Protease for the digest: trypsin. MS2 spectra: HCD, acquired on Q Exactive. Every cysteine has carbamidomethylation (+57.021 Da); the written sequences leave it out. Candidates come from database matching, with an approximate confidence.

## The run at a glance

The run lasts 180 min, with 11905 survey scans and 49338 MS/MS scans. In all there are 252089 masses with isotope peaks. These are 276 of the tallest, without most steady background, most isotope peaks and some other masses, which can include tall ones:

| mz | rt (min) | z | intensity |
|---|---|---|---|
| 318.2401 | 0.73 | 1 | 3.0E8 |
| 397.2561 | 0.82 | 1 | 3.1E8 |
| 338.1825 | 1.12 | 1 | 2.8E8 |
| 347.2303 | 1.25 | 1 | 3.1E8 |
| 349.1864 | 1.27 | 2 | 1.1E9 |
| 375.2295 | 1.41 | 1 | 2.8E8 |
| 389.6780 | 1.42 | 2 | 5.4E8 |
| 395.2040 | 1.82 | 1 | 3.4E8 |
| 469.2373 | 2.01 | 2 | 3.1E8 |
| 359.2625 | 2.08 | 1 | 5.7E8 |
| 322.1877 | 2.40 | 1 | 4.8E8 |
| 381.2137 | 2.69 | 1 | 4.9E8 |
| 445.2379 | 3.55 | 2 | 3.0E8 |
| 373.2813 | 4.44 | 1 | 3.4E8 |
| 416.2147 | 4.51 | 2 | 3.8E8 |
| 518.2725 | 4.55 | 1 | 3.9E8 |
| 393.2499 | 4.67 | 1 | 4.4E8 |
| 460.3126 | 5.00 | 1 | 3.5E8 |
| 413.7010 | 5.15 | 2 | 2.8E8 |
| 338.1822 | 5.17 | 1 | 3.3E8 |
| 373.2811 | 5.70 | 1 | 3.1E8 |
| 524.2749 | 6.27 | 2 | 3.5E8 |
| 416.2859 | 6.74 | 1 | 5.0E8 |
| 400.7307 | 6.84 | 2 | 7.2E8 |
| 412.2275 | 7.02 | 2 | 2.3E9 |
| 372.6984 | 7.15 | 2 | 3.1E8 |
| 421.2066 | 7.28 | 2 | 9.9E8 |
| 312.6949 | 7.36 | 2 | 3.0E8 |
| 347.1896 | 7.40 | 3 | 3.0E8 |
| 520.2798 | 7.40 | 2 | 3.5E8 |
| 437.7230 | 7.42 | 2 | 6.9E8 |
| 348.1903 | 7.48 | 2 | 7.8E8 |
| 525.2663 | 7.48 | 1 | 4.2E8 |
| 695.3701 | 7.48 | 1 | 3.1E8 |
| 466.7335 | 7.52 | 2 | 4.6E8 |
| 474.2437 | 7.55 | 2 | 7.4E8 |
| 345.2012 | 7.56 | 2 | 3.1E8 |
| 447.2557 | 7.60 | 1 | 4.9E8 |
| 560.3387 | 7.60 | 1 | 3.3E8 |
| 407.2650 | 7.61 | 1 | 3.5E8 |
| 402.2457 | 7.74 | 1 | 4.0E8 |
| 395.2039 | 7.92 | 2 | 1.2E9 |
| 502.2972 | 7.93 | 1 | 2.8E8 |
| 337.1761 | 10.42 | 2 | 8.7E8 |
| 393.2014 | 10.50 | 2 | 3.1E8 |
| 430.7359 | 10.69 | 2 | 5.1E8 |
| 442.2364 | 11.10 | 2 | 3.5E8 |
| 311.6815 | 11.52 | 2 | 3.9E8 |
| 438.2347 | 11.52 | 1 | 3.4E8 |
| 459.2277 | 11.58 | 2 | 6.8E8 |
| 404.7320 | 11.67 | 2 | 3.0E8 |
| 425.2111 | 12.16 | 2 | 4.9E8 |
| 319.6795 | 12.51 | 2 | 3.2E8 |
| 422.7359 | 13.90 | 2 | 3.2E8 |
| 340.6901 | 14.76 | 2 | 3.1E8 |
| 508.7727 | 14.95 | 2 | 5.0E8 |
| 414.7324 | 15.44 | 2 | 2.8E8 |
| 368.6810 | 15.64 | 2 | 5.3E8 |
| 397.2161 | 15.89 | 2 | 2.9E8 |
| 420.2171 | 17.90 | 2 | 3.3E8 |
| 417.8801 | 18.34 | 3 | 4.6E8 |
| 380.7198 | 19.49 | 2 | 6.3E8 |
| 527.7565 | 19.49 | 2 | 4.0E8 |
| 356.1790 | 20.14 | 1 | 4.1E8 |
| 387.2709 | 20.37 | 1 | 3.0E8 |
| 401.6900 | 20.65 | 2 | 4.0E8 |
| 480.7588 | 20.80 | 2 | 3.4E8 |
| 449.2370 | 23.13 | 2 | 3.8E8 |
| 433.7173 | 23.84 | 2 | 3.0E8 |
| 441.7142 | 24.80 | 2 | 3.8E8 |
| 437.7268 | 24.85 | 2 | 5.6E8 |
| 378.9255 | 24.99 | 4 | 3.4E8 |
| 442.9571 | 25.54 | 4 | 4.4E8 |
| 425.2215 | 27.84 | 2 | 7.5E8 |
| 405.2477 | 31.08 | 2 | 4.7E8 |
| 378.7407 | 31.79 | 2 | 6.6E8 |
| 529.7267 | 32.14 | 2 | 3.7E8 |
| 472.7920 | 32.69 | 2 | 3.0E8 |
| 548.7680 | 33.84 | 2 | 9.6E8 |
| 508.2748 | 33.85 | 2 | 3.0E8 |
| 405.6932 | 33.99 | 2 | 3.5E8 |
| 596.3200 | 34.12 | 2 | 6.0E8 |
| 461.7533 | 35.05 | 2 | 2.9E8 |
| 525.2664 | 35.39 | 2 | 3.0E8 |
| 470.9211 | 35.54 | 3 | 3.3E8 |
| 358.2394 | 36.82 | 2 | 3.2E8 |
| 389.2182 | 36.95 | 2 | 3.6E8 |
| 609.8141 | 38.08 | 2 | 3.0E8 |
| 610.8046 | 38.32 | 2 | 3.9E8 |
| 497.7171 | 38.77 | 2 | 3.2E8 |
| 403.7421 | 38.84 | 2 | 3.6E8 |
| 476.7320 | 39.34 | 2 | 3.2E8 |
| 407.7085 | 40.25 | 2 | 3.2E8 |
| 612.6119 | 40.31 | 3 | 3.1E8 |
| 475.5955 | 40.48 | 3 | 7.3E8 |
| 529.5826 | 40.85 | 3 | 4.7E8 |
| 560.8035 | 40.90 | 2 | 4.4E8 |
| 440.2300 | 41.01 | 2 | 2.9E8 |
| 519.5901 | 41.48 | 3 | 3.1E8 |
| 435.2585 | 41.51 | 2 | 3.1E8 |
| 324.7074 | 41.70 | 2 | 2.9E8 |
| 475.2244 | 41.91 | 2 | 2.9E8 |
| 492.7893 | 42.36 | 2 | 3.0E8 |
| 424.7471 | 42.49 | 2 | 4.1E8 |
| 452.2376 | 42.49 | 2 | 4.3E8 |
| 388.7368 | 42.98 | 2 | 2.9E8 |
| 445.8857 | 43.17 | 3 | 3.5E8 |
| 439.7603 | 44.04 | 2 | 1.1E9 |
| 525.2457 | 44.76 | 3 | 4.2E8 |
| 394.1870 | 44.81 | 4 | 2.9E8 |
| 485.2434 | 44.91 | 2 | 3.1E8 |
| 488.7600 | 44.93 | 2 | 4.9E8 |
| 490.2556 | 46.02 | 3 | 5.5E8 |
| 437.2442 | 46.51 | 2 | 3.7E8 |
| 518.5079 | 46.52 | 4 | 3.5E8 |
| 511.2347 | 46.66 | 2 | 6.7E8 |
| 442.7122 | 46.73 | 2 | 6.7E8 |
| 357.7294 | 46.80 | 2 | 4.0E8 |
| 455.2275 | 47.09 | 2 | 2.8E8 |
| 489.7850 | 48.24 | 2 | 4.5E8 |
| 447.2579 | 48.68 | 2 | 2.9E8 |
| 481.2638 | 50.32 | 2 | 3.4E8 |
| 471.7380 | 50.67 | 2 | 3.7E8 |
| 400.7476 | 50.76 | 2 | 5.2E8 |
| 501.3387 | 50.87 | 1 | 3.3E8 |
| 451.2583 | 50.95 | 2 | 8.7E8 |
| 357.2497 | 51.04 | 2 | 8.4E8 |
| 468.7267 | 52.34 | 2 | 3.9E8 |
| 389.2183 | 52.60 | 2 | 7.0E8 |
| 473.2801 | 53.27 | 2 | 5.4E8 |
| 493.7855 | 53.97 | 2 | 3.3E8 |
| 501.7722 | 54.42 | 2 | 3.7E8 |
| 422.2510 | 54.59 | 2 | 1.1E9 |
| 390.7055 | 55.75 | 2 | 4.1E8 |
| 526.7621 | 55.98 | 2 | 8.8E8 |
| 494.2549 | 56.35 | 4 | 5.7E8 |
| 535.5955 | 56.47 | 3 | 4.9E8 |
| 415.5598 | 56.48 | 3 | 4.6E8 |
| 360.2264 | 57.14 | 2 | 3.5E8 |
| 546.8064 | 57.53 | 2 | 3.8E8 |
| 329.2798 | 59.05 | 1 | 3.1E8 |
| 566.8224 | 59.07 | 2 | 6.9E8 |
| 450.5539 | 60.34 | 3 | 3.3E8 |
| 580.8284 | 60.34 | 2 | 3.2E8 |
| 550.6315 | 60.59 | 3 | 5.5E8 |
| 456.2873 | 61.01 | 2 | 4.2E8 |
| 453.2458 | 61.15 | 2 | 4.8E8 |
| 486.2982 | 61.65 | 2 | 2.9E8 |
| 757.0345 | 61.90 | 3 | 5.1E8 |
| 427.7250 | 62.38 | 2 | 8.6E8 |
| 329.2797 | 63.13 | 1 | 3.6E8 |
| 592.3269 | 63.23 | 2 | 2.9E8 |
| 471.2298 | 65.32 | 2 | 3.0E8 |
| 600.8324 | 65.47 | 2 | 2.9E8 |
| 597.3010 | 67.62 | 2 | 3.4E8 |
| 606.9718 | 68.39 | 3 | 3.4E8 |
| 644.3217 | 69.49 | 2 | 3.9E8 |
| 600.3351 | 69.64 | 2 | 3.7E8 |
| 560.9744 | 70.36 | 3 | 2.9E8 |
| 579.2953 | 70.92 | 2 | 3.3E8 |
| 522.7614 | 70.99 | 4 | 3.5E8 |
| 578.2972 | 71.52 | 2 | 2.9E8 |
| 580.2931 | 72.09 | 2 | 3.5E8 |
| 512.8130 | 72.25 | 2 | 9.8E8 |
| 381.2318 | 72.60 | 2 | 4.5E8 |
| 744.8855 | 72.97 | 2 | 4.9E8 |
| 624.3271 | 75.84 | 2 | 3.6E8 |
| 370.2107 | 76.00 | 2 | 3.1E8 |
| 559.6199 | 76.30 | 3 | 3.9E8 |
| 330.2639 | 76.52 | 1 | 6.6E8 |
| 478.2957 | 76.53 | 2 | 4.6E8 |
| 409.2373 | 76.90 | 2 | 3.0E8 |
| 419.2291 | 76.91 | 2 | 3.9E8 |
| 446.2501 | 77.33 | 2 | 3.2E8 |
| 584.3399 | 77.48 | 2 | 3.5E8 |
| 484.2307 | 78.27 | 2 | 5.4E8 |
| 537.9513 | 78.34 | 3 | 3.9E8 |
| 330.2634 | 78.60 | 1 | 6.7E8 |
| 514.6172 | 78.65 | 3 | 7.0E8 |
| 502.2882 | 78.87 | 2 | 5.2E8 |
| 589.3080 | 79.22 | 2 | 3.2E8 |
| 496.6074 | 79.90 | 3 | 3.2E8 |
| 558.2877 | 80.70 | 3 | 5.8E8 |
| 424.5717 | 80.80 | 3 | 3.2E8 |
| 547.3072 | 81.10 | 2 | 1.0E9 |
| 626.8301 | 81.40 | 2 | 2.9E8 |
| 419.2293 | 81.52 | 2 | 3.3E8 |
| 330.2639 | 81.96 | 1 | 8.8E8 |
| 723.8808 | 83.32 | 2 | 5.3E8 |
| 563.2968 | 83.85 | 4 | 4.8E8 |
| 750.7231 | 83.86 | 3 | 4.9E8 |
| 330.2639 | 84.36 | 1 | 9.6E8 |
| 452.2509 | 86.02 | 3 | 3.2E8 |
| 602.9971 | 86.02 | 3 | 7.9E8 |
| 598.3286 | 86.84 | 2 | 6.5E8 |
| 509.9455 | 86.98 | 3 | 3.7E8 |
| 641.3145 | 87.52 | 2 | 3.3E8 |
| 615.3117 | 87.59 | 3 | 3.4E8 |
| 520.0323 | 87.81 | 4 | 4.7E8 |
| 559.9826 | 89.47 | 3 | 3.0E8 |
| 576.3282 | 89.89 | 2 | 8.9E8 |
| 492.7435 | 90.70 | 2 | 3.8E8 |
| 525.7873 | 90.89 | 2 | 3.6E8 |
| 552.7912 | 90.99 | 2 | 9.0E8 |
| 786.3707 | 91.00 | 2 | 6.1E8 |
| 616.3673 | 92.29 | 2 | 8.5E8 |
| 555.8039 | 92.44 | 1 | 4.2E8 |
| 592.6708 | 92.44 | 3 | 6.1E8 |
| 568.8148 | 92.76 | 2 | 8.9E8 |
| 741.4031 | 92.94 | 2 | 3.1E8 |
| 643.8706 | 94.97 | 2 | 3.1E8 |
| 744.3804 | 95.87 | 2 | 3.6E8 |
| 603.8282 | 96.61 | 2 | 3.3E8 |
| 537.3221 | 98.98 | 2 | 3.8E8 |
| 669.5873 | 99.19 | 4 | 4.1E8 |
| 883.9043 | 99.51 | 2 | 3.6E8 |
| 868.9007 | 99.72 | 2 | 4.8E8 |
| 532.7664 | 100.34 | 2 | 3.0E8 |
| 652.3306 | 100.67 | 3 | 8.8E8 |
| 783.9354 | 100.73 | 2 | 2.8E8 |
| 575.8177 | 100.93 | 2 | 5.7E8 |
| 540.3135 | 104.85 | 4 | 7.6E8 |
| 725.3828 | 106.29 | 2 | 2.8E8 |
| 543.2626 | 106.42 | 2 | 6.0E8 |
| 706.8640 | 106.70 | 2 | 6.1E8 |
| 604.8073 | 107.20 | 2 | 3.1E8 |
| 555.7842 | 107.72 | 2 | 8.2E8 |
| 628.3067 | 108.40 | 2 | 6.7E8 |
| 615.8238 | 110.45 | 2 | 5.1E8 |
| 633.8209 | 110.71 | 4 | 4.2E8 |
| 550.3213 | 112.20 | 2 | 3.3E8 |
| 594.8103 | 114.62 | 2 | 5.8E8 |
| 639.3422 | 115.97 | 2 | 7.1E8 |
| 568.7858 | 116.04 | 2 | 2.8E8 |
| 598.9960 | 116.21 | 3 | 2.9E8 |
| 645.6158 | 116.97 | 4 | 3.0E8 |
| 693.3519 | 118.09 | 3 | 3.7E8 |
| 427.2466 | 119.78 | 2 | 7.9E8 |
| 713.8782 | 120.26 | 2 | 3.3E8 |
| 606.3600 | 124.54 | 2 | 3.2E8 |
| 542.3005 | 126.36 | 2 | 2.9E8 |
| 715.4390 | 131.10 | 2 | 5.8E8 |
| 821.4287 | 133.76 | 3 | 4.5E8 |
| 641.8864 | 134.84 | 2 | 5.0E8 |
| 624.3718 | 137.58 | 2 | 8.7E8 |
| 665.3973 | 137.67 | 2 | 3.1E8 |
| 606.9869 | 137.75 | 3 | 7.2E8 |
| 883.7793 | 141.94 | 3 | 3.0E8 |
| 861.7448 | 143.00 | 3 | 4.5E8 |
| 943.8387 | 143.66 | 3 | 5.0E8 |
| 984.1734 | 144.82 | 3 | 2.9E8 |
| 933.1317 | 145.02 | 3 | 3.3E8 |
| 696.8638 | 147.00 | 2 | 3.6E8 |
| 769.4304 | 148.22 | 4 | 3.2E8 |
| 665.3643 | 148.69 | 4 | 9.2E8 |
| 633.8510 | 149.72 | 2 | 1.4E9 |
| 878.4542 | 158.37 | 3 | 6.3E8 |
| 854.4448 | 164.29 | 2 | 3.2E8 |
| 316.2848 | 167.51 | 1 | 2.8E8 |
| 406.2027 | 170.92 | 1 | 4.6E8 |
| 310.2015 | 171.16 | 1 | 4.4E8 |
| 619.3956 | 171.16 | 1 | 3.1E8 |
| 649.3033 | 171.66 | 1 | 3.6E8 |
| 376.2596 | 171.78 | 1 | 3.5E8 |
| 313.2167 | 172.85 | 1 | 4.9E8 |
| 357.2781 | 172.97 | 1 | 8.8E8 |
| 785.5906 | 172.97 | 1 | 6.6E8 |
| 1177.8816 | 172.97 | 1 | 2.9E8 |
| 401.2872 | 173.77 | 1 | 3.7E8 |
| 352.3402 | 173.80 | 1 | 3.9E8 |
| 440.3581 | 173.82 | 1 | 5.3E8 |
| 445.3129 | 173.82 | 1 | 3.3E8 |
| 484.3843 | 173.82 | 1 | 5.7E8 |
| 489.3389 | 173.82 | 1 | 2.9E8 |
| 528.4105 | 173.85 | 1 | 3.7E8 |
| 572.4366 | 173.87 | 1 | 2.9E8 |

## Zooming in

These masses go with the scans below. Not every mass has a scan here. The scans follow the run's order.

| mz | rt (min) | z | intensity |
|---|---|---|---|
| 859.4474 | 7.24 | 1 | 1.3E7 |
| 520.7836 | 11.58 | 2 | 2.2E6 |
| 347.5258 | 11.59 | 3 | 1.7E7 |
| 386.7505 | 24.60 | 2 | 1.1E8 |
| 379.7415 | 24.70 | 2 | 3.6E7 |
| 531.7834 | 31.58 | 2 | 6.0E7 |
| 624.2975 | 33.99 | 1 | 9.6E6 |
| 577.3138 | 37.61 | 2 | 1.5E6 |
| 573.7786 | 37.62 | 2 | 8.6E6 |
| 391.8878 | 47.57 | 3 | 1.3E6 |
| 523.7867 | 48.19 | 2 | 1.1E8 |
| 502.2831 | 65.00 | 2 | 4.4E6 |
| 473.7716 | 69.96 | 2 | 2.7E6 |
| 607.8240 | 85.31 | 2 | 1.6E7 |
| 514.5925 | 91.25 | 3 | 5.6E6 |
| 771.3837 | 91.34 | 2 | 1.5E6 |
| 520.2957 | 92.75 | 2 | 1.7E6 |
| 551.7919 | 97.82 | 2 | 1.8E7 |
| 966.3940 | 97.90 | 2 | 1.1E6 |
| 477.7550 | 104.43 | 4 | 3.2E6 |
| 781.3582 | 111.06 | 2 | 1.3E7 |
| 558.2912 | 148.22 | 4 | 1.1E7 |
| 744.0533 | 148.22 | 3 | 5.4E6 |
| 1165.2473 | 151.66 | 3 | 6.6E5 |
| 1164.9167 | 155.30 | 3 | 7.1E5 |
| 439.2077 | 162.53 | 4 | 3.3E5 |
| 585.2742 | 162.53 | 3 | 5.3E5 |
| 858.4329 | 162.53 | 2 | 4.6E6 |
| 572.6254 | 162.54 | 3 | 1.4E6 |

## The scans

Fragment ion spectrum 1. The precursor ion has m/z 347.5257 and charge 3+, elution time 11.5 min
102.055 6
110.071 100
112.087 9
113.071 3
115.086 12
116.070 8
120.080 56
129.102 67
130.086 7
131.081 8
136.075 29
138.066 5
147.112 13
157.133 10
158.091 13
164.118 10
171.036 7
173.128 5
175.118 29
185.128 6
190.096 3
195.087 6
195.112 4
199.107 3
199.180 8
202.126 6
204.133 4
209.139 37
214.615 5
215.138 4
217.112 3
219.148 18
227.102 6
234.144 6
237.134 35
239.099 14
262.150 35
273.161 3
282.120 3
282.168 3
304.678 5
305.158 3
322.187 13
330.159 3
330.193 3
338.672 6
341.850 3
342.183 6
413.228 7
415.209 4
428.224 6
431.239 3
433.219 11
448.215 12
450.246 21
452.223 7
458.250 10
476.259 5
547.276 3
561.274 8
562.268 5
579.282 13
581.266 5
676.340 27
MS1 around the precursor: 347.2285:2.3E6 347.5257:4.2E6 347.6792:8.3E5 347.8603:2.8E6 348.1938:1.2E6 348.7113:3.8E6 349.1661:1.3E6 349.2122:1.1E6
Assigned peaks: y1 175.118 | y2 322.187 | y3 450.246 | y4 579.282 | y5 676.340 | y5^2 338.672 | b2 237.134 | y1-17 158.091 | y2-17 305.158 | y3-17 433.219 | y3-17^2 217.112 | y4-18 561.274 | y5-17^2 330.159 | a2 209.139 | precursor-17^3 341.850 | int PE-28 199.107 | int PE 227.102 | E immonium 102.055 | H immonium 110.071 | R-17 immonium 112.087 | F immonium 120.080
Assignment: HVKPEQFR 0.99

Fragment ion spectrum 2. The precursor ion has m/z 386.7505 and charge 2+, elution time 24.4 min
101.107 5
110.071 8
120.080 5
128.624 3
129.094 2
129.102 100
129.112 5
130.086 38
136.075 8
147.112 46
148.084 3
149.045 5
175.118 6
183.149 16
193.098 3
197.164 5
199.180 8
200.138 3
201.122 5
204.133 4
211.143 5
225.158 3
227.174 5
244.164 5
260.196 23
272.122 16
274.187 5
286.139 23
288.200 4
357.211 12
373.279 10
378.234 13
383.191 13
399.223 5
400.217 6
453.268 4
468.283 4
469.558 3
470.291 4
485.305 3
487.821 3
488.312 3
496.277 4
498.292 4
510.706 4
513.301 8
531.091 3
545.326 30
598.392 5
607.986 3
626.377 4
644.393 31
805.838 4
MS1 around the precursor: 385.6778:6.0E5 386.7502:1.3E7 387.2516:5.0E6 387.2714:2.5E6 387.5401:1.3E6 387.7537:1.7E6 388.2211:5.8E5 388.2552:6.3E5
Assigned peaks: y1 147.112 | y2 260.196 | y3 373.279 | y5 545.326 | y6 644.393 | b4 400.217 | b5 513.301 | y1-18 129.102 | y1-17 130.086 | y4-18 470.291 | b2-17 211.143 | b4-17 383.191 | b5-17 496.277 | a1 101.107 | a5 485.305 | precursor-17^2 378.234 | int IL-28 199.180 | int IL 227.174 | int VGD 272.122 | int GDI 286.139 | int GDIL 399.223
Assignment: KVGDILK 0.99

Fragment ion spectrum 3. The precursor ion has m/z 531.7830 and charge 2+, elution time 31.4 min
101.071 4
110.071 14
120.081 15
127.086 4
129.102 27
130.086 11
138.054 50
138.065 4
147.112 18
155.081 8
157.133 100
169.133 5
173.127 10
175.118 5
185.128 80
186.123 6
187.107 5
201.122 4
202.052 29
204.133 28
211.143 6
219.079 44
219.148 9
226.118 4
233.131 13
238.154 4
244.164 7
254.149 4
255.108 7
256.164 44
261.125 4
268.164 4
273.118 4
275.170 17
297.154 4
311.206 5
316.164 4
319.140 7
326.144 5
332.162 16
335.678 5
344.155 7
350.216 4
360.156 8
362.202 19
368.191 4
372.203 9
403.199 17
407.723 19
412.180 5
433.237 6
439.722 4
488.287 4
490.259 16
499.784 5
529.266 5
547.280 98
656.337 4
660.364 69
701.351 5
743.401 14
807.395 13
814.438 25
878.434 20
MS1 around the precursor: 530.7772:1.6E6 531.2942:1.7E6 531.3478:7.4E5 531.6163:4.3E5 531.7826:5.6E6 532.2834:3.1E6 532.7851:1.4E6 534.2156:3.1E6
Assigned peaks: y1 147.112 | y2 204.133 | y3 275.170 | y4 362.202 | y5 433.237 | y6 490.259 | y7 547.280 | y8 660.364 | y9 807.395 | y10 878.434 | y10^2 439.722 | b2 185.128 | b3 256.164 | b4 403.199 | y1-18 129.102 | y1-17 130.086 | y2-18 186.123 | y2-17 187.107 | y7-18 529.266 | y9-64 743.401 | y10-64 814.438 | y10-64^2 407.723 | b3-18 238.154 | a2 157.133 | precursor-64^2 499.784 | int AM(ox) 219.079 | int M(ox)I-28 233.131 | int M(ox)I 261.125 | int GGAS 273.118 | int LAM(ox) 332.162
Assignment: ALAM(ox)IGGASAGK 0.99

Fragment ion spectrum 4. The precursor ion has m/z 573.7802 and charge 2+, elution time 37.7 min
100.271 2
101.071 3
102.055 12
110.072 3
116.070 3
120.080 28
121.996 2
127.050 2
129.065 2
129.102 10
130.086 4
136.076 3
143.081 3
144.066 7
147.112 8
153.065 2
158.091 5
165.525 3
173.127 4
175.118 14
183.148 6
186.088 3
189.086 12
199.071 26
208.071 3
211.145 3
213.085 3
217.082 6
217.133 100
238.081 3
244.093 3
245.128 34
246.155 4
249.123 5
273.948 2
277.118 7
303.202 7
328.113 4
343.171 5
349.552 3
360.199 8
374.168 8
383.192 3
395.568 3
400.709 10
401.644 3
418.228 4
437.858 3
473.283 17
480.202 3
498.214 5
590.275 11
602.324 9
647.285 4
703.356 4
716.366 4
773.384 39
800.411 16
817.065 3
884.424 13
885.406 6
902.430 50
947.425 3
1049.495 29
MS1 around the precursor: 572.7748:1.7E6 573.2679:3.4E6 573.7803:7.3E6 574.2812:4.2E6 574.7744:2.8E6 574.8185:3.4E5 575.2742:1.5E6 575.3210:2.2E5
Assigned peaks: y1 175.118 | y2 246.155 | y3 360.199 | y4 473.283 | y5 602.324 | y6 716.366 | y7 773.384 | y8 902.430 | y9 1049.495 | b2 245.128 | b3 374.168 | y1-17 158.091 | y3-17 343.171 | y8-18 884.424 | y8-17 885.406 | a2 217.133 | int NA 186.088 | int NE 244.093 | int FE-28 249.123 | int FE 277.118 | E immonium 102.055 | F immonium 120.080
Assignment: PFEGNEINAR 0.99

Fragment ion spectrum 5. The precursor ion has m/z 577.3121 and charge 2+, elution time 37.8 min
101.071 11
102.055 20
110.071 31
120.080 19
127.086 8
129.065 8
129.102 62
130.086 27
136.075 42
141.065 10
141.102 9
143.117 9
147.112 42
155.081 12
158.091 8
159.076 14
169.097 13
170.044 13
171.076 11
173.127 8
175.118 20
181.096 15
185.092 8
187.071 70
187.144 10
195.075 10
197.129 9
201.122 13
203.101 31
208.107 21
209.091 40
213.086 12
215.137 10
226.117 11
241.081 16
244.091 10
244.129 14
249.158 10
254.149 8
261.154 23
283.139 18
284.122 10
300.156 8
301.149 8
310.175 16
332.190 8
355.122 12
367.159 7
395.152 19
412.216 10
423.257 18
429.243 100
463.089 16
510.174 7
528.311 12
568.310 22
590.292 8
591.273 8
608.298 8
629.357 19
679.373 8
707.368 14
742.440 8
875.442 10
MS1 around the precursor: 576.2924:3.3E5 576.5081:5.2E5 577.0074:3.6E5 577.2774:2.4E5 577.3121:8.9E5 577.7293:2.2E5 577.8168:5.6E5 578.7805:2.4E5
Assigned peaks: y1 147.112 | y2 261.154 | y3 332.190 | y4 429.243 | y5 528.311 | y6 629.357 | y7 742.440 | b2 226.117 | b3 283.139 | y1-18 129.102 | y1-17 130.086 | y2-17 244.129 | y4-17 412.216 | b2-18 208.107 | b2-17 209.091 | b4-17 395.152 | b6-18 608.298 | b7-18 707.368 | a1 101.071 | precursor-18^2 568.310 | int PGE 284.122 | int GEI 300.156 | E immonium 102.055
Assignment: QPGEITVPANK 0.99

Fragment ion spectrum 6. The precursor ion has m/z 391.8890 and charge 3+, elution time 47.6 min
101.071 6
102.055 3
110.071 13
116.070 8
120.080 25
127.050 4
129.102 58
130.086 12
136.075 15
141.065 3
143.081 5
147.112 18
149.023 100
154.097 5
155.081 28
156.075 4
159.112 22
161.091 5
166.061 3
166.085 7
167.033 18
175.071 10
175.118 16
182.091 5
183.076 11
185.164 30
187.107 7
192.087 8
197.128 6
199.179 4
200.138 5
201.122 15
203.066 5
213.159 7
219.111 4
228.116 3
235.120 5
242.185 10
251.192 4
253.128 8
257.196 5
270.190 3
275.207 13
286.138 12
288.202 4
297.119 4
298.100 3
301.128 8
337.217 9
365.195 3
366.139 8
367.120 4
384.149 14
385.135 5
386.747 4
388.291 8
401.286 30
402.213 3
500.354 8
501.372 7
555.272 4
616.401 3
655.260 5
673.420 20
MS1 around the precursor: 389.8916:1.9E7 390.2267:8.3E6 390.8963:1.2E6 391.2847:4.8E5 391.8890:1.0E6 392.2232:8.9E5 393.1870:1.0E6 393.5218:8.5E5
Assigned peaks: y1 147.112 | y2 275.207 | y3 388.291 | y4 501.372 | y4^2 251.192 | y5 616.401 | y6 673.420 | y6^2 337.217 | y7^2 386.747 | y1-18 129.102 | y1-17 130.086 | y2-18 257.196 | b2-18 182.091 | b2-17 183.076 | b3-18 297.119 | b3-17 298.100 | b4-18 384.149 | b4-17 385.135 | b7-18 655.260 | a1 101.071 | int GDI 286.138
Assignment: QADSVGDILKK 0.99

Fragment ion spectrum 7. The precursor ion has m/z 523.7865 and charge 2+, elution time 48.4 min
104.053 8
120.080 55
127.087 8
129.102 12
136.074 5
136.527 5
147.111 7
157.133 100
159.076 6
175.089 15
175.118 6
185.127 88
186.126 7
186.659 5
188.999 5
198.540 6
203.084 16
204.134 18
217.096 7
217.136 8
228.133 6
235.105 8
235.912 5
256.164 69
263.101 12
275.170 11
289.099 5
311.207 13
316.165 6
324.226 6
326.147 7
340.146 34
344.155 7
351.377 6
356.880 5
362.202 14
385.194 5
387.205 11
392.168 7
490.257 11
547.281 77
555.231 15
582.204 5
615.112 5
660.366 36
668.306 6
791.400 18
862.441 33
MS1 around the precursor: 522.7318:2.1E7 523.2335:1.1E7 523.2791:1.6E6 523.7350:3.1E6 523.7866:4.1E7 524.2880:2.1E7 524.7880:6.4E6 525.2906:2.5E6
Against scan 3, this peptide measures about 15.99 Da lighter. The peaks in common include that scan's b3, y1, y2, y3, y4, y6, y7 and y8. Moved by the same mass: scan 3's b4 to 387.205, y9 to 791.400, y10 to 862.441.
Assigned peaks: y1 147.111 | y2 204.134 | y3 275.170 | y4 362.202 | y6 490.257 | y7 547.281 | y8 660.366 | y9 791.400 | y10 862.441 | b2 185.127 | b3 256.164 | b4 387.205 | y1-18 129.102 | a2 157.133 | int AS 159.076 | int AM-28 175.089 | int AM 203.084 | int IGG 228.133 | int LAM 316.165 | M immonium 104.053
Assignment: ALAMIGGASAGK 0.99

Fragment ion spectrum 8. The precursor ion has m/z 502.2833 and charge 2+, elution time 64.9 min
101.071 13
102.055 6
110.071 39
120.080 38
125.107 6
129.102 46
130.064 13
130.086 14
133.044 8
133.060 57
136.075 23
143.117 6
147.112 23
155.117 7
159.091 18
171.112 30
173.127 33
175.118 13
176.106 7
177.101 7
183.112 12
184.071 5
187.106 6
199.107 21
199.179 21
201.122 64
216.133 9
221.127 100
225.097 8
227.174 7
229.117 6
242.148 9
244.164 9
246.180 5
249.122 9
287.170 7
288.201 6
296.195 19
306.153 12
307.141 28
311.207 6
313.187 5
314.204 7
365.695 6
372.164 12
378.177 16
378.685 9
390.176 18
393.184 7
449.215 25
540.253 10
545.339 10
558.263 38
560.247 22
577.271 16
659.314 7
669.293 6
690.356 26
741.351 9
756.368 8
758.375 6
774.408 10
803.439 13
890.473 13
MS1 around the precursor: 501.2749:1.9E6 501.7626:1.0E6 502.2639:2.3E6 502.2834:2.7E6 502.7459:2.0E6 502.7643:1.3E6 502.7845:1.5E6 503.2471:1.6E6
Assigned peaks: no ion series assigned
Assignment: not identified

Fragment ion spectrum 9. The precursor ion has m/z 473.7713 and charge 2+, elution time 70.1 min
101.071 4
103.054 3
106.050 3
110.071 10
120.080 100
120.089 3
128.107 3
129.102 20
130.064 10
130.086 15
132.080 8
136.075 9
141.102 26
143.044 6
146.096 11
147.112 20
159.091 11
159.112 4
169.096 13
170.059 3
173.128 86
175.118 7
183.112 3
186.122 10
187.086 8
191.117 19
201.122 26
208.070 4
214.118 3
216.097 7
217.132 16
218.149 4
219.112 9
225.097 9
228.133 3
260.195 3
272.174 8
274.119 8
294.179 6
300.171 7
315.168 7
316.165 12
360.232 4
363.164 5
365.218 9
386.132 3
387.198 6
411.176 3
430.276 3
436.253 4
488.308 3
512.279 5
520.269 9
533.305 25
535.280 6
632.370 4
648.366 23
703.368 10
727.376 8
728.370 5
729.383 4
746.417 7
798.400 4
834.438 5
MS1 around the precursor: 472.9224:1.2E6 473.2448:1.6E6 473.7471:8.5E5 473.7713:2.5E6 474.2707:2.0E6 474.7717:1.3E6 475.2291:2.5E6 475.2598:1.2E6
Assigned peaks: y1 147.112 | y2 218.149 | y3 365.218 | y4 436.253 | y5 533.305 | y6 632.370 | y7 746.417 | b2 201.122 | b3 315.168 | b7 729.383 | y1-18 129.102 | y1-17 130.086 | b2-18 183.112 | a2 173.128 | int PA-28 141.102 | int PA 169.096 | int NV-28 186.122 | int AF-28 191.117 | int NV 214.118 | int AF 219.112 | int IN 228.133 | int PAF 316.165 | int PAFA 387.198 | F immonium 120.080
Assignment: SINVPAFAK 0.99

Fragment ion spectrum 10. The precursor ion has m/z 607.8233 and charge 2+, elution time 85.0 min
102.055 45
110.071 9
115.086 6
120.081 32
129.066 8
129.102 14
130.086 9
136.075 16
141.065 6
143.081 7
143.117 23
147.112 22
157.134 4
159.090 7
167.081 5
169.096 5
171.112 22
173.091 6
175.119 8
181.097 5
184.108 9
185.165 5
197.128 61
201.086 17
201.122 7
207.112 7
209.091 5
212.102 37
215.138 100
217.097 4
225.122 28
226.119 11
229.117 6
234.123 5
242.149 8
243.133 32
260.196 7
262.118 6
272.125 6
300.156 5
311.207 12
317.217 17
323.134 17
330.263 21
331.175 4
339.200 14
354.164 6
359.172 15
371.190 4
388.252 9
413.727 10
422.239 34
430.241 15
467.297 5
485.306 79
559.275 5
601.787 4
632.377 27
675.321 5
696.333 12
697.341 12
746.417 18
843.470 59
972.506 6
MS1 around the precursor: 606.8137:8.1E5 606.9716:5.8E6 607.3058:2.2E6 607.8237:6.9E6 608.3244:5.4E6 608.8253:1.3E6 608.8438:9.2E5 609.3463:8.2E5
Assigned peaks: y1 147.112 | y2 260.196 | y3 317.217 | y4 388.252 | y5 485.306 | y6 632.377 | y7 746.417 | y8 843.470 | y8^2 422.239 | y9 972.506 | b2 243.133 | y1-18 129.102 | y1-17 130.086 | y8-17^2 413.727 | b2-18 225.122 | b3-18 354.164 | a1 102.055 | a2 215.138 | int AG 129.066 | int GL-28 143.117 | int PA 169.096 | int GL 171.112 | int PN-28 184.108 | int PN 212.102 | int PAG 226.119 | int NF-28 234.123 | int AGL 242.149 | int NF 262.118 | int PAGL 339.200 | int PNF 359.172 | F immonium 120.081
Assignment: ELEPNFPAGLK 0.99

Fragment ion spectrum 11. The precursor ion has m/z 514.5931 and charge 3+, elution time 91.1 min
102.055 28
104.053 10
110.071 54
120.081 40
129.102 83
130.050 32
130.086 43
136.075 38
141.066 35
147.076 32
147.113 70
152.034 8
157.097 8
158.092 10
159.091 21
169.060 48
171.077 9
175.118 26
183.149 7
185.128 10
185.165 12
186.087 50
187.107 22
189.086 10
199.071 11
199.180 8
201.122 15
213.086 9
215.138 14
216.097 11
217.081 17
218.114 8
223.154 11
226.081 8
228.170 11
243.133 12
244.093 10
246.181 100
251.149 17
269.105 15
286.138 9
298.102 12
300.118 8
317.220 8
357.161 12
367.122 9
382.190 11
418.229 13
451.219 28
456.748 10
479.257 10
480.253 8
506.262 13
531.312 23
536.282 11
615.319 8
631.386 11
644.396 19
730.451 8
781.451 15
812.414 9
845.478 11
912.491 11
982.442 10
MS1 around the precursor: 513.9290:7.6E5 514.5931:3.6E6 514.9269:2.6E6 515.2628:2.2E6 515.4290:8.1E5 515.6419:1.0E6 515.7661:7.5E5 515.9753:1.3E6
Assigned peaks: y1 147.113 | y2 246.181 | y4 418.229 | y5 531.312 | y6 644.396 | y7 781.451 | y8 912.491 | y8^2 456.748 | b2 186.087 | y1-18 129.102 | y1-17 130.086 | y2-18 228.170 | b2-17 169.060 | b3-17 298.102 | a2 158.092 | int IGD 286.138 | int MHI 382.190 | E immonium 102.055 | M immonium 104.053 | H immonium 110.071
Assignment: ANESEVMHIIGDVK 0.99

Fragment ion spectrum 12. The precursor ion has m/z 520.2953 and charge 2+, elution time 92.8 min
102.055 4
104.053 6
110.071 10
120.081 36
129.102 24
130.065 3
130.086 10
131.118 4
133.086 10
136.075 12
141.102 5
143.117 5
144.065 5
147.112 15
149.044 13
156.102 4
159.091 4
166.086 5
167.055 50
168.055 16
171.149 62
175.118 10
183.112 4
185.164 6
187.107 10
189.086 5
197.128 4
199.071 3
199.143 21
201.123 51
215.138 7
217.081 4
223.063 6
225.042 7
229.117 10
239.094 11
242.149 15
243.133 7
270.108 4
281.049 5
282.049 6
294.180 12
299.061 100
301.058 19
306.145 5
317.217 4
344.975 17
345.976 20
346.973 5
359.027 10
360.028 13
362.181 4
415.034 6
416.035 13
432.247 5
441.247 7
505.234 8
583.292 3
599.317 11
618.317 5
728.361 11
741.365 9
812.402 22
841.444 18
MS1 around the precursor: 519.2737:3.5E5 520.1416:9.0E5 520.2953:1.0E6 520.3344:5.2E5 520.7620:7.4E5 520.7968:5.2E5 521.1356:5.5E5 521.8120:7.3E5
Assigned peaks: y1 147.112 | y2 294.180 | y3 441.247 | y5 599.317 | y6 728.361 | y7 841.444 | b2 199.143 | y1-18 129.102 | y1-17 130.086 | a2 171.149 | int SAF 306.145 | E immonium 102.055 | F immonium 120.081
Assignment: VVIESAFFK 0.99

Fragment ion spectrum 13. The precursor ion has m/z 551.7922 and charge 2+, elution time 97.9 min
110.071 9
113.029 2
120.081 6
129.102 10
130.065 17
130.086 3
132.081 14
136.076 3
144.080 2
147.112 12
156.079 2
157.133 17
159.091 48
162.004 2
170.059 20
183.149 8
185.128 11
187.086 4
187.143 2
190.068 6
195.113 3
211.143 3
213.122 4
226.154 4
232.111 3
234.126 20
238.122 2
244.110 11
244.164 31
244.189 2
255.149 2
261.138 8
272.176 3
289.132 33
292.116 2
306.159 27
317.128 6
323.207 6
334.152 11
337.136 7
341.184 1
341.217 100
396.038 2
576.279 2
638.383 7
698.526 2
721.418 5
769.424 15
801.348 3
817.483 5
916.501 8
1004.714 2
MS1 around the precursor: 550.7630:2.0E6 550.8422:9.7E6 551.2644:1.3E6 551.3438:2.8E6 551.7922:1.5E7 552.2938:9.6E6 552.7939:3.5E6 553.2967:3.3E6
Assigned peaks: y1 147.112 | y2 244.164 | y3 341.217 | y6 638.383 | y7 769.424 | b2 334.152 | y1-18 129.102 | y1-17 130.086 | y2-18 226.154 | y3-18 323.207 | a2 306.159 | int PI-28 183.149 | int PP 195.113 | int PI 211.143 | F immonium 120.081 | W immonium 159.091
Assignment: WFMSPIPPK 0.99

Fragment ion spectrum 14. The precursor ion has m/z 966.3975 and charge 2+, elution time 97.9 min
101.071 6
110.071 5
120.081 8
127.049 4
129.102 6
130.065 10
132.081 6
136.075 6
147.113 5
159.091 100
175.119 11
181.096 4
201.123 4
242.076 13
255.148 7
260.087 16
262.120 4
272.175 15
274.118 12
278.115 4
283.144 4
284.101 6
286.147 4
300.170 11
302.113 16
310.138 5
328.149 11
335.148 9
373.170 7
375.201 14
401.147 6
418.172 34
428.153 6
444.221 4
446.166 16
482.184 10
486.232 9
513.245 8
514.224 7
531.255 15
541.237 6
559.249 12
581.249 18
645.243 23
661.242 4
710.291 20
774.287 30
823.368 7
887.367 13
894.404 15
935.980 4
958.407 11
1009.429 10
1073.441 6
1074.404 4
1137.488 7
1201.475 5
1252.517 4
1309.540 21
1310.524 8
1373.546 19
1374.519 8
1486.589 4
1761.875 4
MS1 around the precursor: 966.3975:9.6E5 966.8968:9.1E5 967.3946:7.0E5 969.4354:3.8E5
Assigned peaks: y1 175.119 | y2 335.148 | y3 482.184 | y4 645.243 | y5 774.287 | y6 887.367 | y7 958.407 | y8 1073.441 | y11 1373.546 | b3 260.087 | b4 446.166 | b5 559.249 | y4-64 581.249 | y5-64 710.291 | y6-64 823.368 | y7-64 894.404 | y9-64 1137.488 | y10-64 1252.517 | y11-64 1309.540 | b2-18 127.049 | b3-18 242.076 | b4-18 428.153 | b5-18 541.237 | a4 418.172 | a5 531.255 | int WL-28 272.175 | int DW-28 274.118 | int WL 300.170 | int DW 302.113 | Q immonium 101.071 | Y immonium 136.075 | W immonium 159.091
Assignment: GSDWLGDQDAIEYM(ox)CR 0.99

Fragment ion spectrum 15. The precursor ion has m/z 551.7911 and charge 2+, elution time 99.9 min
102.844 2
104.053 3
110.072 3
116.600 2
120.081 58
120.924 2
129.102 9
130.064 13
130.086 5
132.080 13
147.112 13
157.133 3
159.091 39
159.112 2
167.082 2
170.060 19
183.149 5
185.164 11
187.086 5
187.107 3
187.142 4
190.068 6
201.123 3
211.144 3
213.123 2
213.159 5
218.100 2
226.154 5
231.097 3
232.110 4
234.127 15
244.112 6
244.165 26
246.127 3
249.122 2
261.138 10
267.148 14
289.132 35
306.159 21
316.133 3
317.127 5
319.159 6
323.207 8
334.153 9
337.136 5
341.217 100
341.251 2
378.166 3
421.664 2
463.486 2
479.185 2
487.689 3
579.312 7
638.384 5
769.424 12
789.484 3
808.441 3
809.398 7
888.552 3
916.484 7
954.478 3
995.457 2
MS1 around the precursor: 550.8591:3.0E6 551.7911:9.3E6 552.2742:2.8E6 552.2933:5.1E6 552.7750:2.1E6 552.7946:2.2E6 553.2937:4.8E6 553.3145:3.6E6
Same precursor as scan 13, but 2 min later. Shared peaks include scan 13's b2, y1, y2, y3, y6 and y7.
Assigned peaks: y1 147.112 | y2 244.165 | y3 341.217 | y6 638.384 | y7 769.424 | y8 916.484 | b2 334.153 | y1-18 129.102 | y1-17 130.086 | y2-18 226.154 | y3-18 323.207 | a2 306.159 | int PI-28 183.149 | int PI 211.144 | int MSP 316.133 | M immonium 104.053 | F immonium 120.081 | W immonium 159.091
Assignment: WFMSPIPPK 0.99

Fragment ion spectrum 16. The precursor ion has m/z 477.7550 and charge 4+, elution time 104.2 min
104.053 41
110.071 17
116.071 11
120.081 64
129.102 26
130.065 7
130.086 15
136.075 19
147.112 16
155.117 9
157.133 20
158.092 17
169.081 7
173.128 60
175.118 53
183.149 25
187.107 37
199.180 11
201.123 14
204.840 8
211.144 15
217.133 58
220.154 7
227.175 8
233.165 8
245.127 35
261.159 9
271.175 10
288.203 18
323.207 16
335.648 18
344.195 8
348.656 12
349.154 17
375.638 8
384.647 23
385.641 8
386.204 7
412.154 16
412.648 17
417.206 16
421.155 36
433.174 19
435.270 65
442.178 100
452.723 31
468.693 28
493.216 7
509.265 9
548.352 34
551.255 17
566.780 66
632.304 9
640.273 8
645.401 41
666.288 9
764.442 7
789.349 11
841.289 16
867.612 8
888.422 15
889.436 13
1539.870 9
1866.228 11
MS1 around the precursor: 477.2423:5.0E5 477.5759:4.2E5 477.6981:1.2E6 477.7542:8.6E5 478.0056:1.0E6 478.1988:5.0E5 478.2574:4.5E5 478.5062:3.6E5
Assigned peaks: no ion series assigned
Assignment: no confident match

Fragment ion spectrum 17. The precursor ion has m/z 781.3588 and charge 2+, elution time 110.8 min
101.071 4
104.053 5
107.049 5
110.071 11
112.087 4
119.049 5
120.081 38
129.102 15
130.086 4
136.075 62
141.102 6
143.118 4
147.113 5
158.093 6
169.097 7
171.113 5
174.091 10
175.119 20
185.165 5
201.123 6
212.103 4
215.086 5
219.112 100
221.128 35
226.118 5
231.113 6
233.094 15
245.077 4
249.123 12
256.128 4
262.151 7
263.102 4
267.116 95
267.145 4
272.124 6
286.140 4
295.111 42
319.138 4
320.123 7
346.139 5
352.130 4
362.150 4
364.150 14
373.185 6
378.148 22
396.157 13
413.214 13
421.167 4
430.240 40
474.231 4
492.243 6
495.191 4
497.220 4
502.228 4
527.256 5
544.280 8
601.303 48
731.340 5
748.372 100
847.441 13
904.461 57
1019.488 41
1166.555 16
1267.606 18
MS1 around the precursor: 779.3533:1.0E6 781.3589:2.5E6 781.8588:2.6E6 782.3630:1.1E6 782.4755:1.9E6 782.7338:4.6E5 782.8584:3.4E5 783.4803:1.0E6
Assigned peaks: y1 175.119 | y2 262.151 | y4 430.240 | y5 544.280 | y6 601.303 | y7 748.372 | y8 847.441 | y9 904.461 | y10 1019.488 | y11 1166.555 | y12 1267.606 | b2 295.111 | b3 396.157 | y1-17 158.093 | y4-17 413.214 | y5-17 527.256 | y7-17 731.340 | b3-18 378.148 | a2 267.116 | int PA-28 141.102 | int PA 169.097 | int NP 212.103 | int MT-18 215.086 | int TF-28 221.128 | int TF-18 231.113 | int MT 233.094 | int TF 249.123 | int PAS 256.128 | int FD 263.102 | int DGV 272.124 | int FGN 319.138 | int FDG 320.123 | int TFD-18 346.139 | int TFD 364.150 | int MTFD 495.191 | M immonium 104.053 | R-17 immonium 112.087 | F immonium 120.081 | Y immonium 136.075
Assignment: YMTFDGVFGNPASR 0.99

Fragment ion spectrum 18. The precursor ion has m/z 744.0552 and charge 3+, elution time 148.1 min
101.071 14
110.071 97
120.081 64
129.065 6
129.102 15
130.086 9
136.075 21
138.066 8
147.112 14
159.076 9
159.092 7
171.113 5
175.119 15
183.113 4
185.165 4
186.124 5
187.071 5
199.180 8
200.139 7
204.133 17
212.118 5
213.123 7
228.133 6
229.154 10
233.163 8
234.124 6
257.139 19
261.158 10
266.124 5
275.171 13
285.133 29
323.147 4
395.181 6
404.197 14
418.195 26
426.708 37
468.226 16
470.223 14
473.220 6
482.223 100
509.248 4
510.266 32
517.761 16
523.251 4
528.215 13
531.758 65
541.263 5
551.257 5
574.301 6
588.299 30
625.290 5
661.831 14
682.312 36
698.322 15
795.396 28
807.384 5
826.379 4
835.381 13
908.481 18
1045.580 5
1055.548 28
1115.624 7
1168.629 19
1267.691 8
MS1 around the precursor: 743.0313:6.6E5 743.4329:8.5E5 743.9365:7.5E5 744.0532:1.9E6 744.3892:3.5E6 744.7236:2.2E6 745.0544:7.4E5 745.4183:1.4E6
Assigned peaks: y1 175.119 | y4 510.266 | y5 625.290 | y6 682.312 | y7 795.396 | y8 908.481 | y9 1055.548 | y10 1168.629 | y11 1267.691 | b2 285.133 | b4 528.215 | b6 698.322 | b7 835.381 | b7^2 418.195 | b8^2 482.223 | b9^2 531.758 | b10^2 588.299 | b11^2 661.831 | b3-18 395.181 | b8-18^2 473.220 | a2 257.139 | a7 807.384 | int LG 171.113 | int QV-28 200.139 | int QV 228.133 | int LF-28 233.163 | int LF 261.158 | int HQ 266.124 | int GHQ 323.147 | Q immonium 101.071 | H immonium 110.071 | F immonium 120.081 | Y immonium 136.075
Assignment: HFQDLGHQVLFLIGDYTAR 0.99

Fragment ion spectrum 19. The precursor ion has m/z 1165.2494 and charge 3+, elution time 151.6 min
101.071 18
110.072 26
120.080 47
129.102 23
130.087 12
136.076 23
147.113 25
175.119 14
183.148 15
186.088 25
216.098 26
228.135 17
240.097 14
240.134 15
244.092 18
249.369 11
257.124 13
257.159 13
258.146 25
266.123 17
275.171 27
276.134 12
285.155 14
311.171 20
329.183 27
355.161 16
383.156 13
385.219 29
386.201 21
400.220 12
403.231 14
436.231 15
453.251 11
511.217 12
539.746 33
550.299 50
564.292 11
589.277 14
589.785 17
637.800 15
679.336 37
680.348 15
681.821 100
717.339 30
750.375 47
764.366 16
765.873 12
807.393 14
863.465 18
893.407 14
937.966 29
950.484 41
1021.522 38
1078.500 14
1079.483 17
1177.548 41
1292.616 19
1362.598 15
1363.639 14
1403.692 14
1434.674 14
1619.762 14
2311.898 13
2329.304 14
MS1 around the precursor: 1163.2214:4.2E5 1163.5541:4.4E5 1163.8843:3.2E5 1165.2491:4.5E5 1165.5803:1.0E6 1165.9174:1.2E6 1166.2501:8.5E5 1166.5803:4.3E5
Assigned peaks: y1 147.113 | y2 275.171 | y3 403.231 | y4 550.299 | y5 679.336 | y6 750.375 | y7 863.465 | y8 950.484 | y9 1021.522 | b2 266.123 | b4 436.231 | b5 564.292 | b7 764.366 | b8 893.407 | b10 1078.500 | b10^2 539.746 | b11 1177.548 | b11^2 589.277 | b13^2 681.821 | b14^2 717.339 | b18^2 937.966 | y1-18 129.102 | y1-17 130.087 | y2-18 257.159 | y2-17 258.146 | y3-18 385.219 | y3-17 386.201 | y13-17 1403.692 | y14-18^2 765.873 | b12-17^2 637.800 | int QG 186.088 | int TN 216.098 | int NL 228.135 | int EN 244.092 | int QQ 257.124 | int FQ 276.134 | int NAV 285.155 | int LTN-18 311.171 | int LTN 329.183 | int ALTN 400.220 | Q immonium 101.071 | H immonium 110.072 | F immonium 120.080
Assignment: HQGLQAEENAVNAALTNLAQQN(deam)GVASLAEFQQK 0.70; alternatively HQGLQAEENAVNAALTNLAQQNGVASLAEFQQK with an M+1 precursor 0.10; alternatively other 0.20
Either deamidation, or the instrument picked a heavier isotope.

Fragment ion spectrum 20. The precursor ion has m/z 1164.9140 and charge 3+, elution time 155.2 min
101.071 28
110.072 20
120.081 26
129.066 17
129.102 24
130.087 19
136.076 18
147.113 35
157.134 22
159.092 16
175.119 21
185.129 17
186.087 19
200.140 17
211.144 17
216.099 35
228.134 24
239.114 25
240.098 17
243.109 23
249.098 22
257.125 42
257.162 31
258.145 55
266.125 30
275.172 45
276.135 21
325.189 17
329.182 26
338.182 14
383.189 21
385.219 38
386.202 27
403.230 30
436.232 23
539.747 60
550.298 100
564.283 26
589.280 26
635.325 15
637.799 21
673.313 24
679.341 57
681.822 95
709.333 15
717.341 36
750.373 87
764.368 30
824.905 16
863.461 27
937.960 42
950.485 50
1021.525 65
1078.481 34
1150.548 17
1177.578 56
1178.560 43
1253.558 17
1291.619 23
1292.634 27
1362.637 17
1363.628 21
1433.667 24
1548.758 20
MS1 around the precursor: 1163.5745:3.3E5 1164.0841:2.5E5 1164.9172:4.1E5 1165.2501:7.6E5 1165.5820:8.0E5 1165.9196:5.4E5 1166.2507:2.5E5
Assigned peaks: y1 147.113 | y2 275.172 | y3 403.230 | y4 550.298 | y5 679.341 | y6 750.373 | y7 863.461 | y8 950.485 | y9 1021.525 | b2 266.125 | b4 436.232 | b5 564.283 | b6 635.325 | b7 764.368 | b10 1078.481 | b10^2 539.747 | b11 1177.578 | b11^2 589.280 | b12 1291.619 | b13 1362.637 | b13^2 681.822 | b14 1433.667 | b14^2 717.341 | b18^2 937.960 | y1-18 129.102 | y1-17 130.087 | y2-18 257.162 | y2-17 258.145 | y3-18 385.219 | y3-17 386.202 | b2-17 249.098 | b12-17^2 637.799 | b13-17^2 673.313 | b23-17^2 1178.560 | int AL-28 157.134 | int AL 185.129 | int QG 186.087 | int NL-28 200.140 | int TN 216.099 | int NL 228.134 | int QN 243.109 | int QQ 257.125 | int FQ 276.135 | int LTN 329.182 | Q immonium 101.071 | H immonium 110.072 | F immonium 120.081
Assignment: HQGLQAEENAVNAALTNLAQQNGVASLAEFQQK 0.99

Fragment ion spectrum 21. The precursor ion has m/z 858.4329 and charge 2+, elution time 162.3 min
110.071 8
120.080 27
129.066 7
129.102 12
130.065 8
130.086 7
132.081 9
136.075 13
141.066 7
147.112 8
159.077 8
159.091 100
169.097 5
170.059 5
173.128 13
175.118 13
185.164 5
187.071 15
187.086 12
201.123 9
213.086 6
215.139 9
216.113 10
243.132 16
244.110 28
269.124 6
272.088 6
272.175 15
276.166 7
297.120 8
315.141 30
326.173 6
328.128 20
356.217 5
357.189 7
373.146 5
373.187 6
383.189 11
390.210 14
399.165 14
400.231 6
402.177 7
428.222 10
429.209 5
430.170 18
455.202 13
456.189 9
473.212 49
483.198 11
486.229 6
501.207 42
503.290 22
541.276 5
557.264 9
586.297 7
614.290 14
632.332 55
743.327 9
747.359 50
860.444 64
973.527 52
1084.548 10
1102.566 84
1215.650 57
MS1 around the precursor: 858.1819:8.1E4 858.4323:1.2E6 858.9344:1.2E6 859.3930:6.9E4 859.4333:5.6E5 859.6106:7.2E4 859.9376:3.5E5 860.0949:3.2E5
Assigned peaks: y1 175.118 | y2 276.166 | y3 390.210 | y4 503.290 | y5 632.332 | y6 747.359 | y7 860.444 | y8 973.527 | y9 1102.566 | y10 1215.650 | b2 187.071 | b5 501.207 | b6 614.290 | b7 743.327 | y3-17 373.187 | b4-18 297.120 | b5-18 483.198 | a2 159.077 | a5 473.212 | a6 586.297 | int AG 129.066 | int IE-28 215.139 | int IE 243.132 | int IEI 356.217 | int GWI 357.189 | int WIE 429.209 | int DAGW 430.170 | int GWIE 486.229 | W immonium 159.091
Assignment: ADAGWIEIIDELNTR 0.99

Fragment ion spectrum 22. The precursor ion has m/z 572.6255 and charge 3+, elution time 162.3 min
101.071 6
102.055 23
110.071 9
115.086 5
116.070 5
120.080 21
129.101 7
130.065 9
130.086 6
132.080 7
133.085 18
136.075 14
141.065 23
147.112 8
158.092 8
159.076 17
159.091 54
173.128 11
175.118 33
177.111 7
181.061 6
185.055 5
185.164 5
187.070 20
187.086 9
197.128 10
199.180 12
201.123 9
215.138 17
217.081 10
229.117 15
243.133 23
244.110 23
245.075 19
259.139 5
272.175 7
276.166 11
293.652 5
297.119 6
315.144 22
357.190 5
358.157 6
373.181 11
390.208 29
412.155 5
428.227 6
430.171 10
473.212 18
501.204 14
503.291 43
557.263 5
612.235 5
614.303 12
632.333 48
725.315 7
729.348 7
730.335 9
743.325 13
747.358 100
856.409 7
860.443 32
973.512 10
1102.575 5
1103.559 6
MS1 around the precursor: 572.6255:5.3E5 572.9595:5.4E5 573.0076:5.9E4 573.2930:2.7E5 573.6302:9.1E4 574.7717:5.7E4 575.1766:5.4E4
Same neutral mass as scan 21, at another charge and at about the same time. Recurring here: that scan's y1, y2, y3, y4, y5, y6, y7 and y9.
Assigned peaks: y1 175.118 | y2 276.166 | y3 390.208 | y4 503.291 | y5 632.333 | y6 747.358 | y7 860.443 | y9 1102.575 | b2 187.070 | b5 501.204 | b8 856.409 | y1-17 158.092 | y2-17 259.139 | y3-17 373.181 | y6-18 729.348 | y6-17 730.335 | b4-18 297.119 | b7-18 725.315 | a2 159.076 | a5 473.212 | int ID-28 201.123 | int IE-28 215.138 | int DE-28 217.081 | int ID 229.117 | int IE 243.133 | int DE 245.075 | int AGW 315.144 | int GWI 357.190 | int IDE 358.157 | int AGWI 428.227 | int DAGW 430.171 | E immonium 102.055 | W immonium 159.091
Assignment: ADAGWIEIIDELNTR 0.99

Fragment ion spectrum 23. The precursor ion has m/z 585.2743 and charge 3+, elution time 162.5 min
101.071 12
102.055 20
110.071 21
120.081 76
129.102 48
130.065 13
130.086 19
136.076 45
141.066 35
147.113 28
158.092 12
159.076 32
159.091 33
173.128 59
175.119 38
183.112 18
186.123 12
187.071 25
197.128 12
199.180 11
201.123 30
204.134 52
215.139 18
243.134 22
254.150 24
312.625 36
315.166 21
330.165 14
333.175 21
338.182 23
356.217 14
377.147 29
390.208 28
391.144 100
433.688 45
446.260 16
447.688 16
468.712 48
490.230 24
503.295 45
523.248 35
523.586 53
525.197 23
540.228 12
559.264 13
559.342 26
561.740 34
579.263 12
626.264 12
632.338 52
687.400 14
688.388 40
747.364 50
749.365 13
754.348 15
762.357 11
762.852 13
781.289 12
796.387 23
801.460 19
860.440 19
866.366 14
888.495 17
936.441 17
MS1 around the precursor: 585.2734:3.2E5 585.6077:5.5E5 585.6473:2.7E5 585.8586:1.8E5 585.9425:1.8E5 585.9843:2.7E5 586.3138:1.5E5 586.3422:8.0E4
Relative to scan 22, this peptide measures about 37.95 Da heavier. The peaks in common include scan 22's b2, y1, y3, y4, y5, y6 and y7.
Assigned peaks: y1 175.119 | y3 390.208 | y4 503.295 | y5 632.338 | y6 747.364 | y7 860.440 | b2 187.071 | b7 781.289 | y1-17 158.092 | a2 159.076 | precursor-18^3 579.263 | E immonium 102.055 | W immonium 159.091
Assignment: ADAGWIEIIDELNTR with a calcium ion in place of two protons (+37.947 Da); the site is not settled 0.90

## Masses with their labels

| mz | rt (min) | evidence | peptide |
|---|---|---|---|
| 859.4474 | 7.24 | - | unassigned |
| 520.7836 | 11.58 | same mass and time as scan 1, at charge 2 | HVKPEQFR |
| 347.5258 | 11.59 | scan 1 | HVKPEQFR |
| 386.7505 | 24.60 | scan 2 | KVGDILK |
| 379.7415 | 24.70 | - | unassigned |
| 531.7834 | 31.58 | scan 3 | ALAM(ox)IGGASAGK |
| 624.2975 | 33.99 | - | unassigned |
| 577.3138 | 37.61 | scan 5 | QPGEITVPANK |
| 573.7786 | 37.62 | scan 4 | PFEGNEINAR |
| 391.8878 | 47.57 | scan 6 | QADSVGDILKK |
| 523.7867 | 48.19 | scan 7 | ALAMIGGASAGK |
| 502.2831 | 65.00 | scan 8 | unassigned |
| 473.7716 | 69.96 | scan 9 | SINVPAFAK |
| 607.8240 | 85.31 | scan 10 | ELEPNFPAGLK |
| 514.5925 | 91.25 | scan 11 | ANESEVMHIIGDVK |
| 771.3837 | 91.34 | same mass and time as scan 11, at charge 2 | ANESEVMHIIGDVK |
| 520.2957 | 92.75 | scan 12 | VVIESAFFK |
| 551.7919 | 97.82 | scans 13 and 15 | WFMSPIPPK |
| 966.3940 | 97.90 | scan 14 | GSDWLGDQDAIEYM(ox)CR |
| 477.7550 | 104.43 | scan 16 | unassigned |
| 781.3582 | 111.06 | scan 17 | YMTFDGVFGNPASR |
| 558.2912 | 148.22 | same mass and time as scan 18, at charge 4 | HFQDLGHQVLFLIGDYTAR |
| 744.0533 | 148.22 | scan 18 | HFQDLGHQVLFLIGDYTAR |
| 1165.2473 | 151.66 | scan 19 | HQGLQAEENAVNAALTNLAQQN(deam)GVASLAEFQQK (uncertain) |
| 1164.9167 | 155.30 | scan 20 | HQGLQAEENAVNAALTNLAQQNGVASLAEFQQK |
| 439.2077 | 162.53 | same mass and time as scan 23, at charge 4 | ADAGWIEIIDELNTR with a calcium ion in place of two protons (+37.947 Da); the site is not settled |
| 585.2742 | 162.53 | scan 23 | ADAGWIEIIDELNTR with a calcium ion in place of two protons (+37.947 Da) (unlocalised) |
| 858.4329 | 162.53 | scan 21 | ADAGWIEIIDELNTR |
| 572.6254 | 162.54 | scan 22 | ADAGWIEIIDELNTR |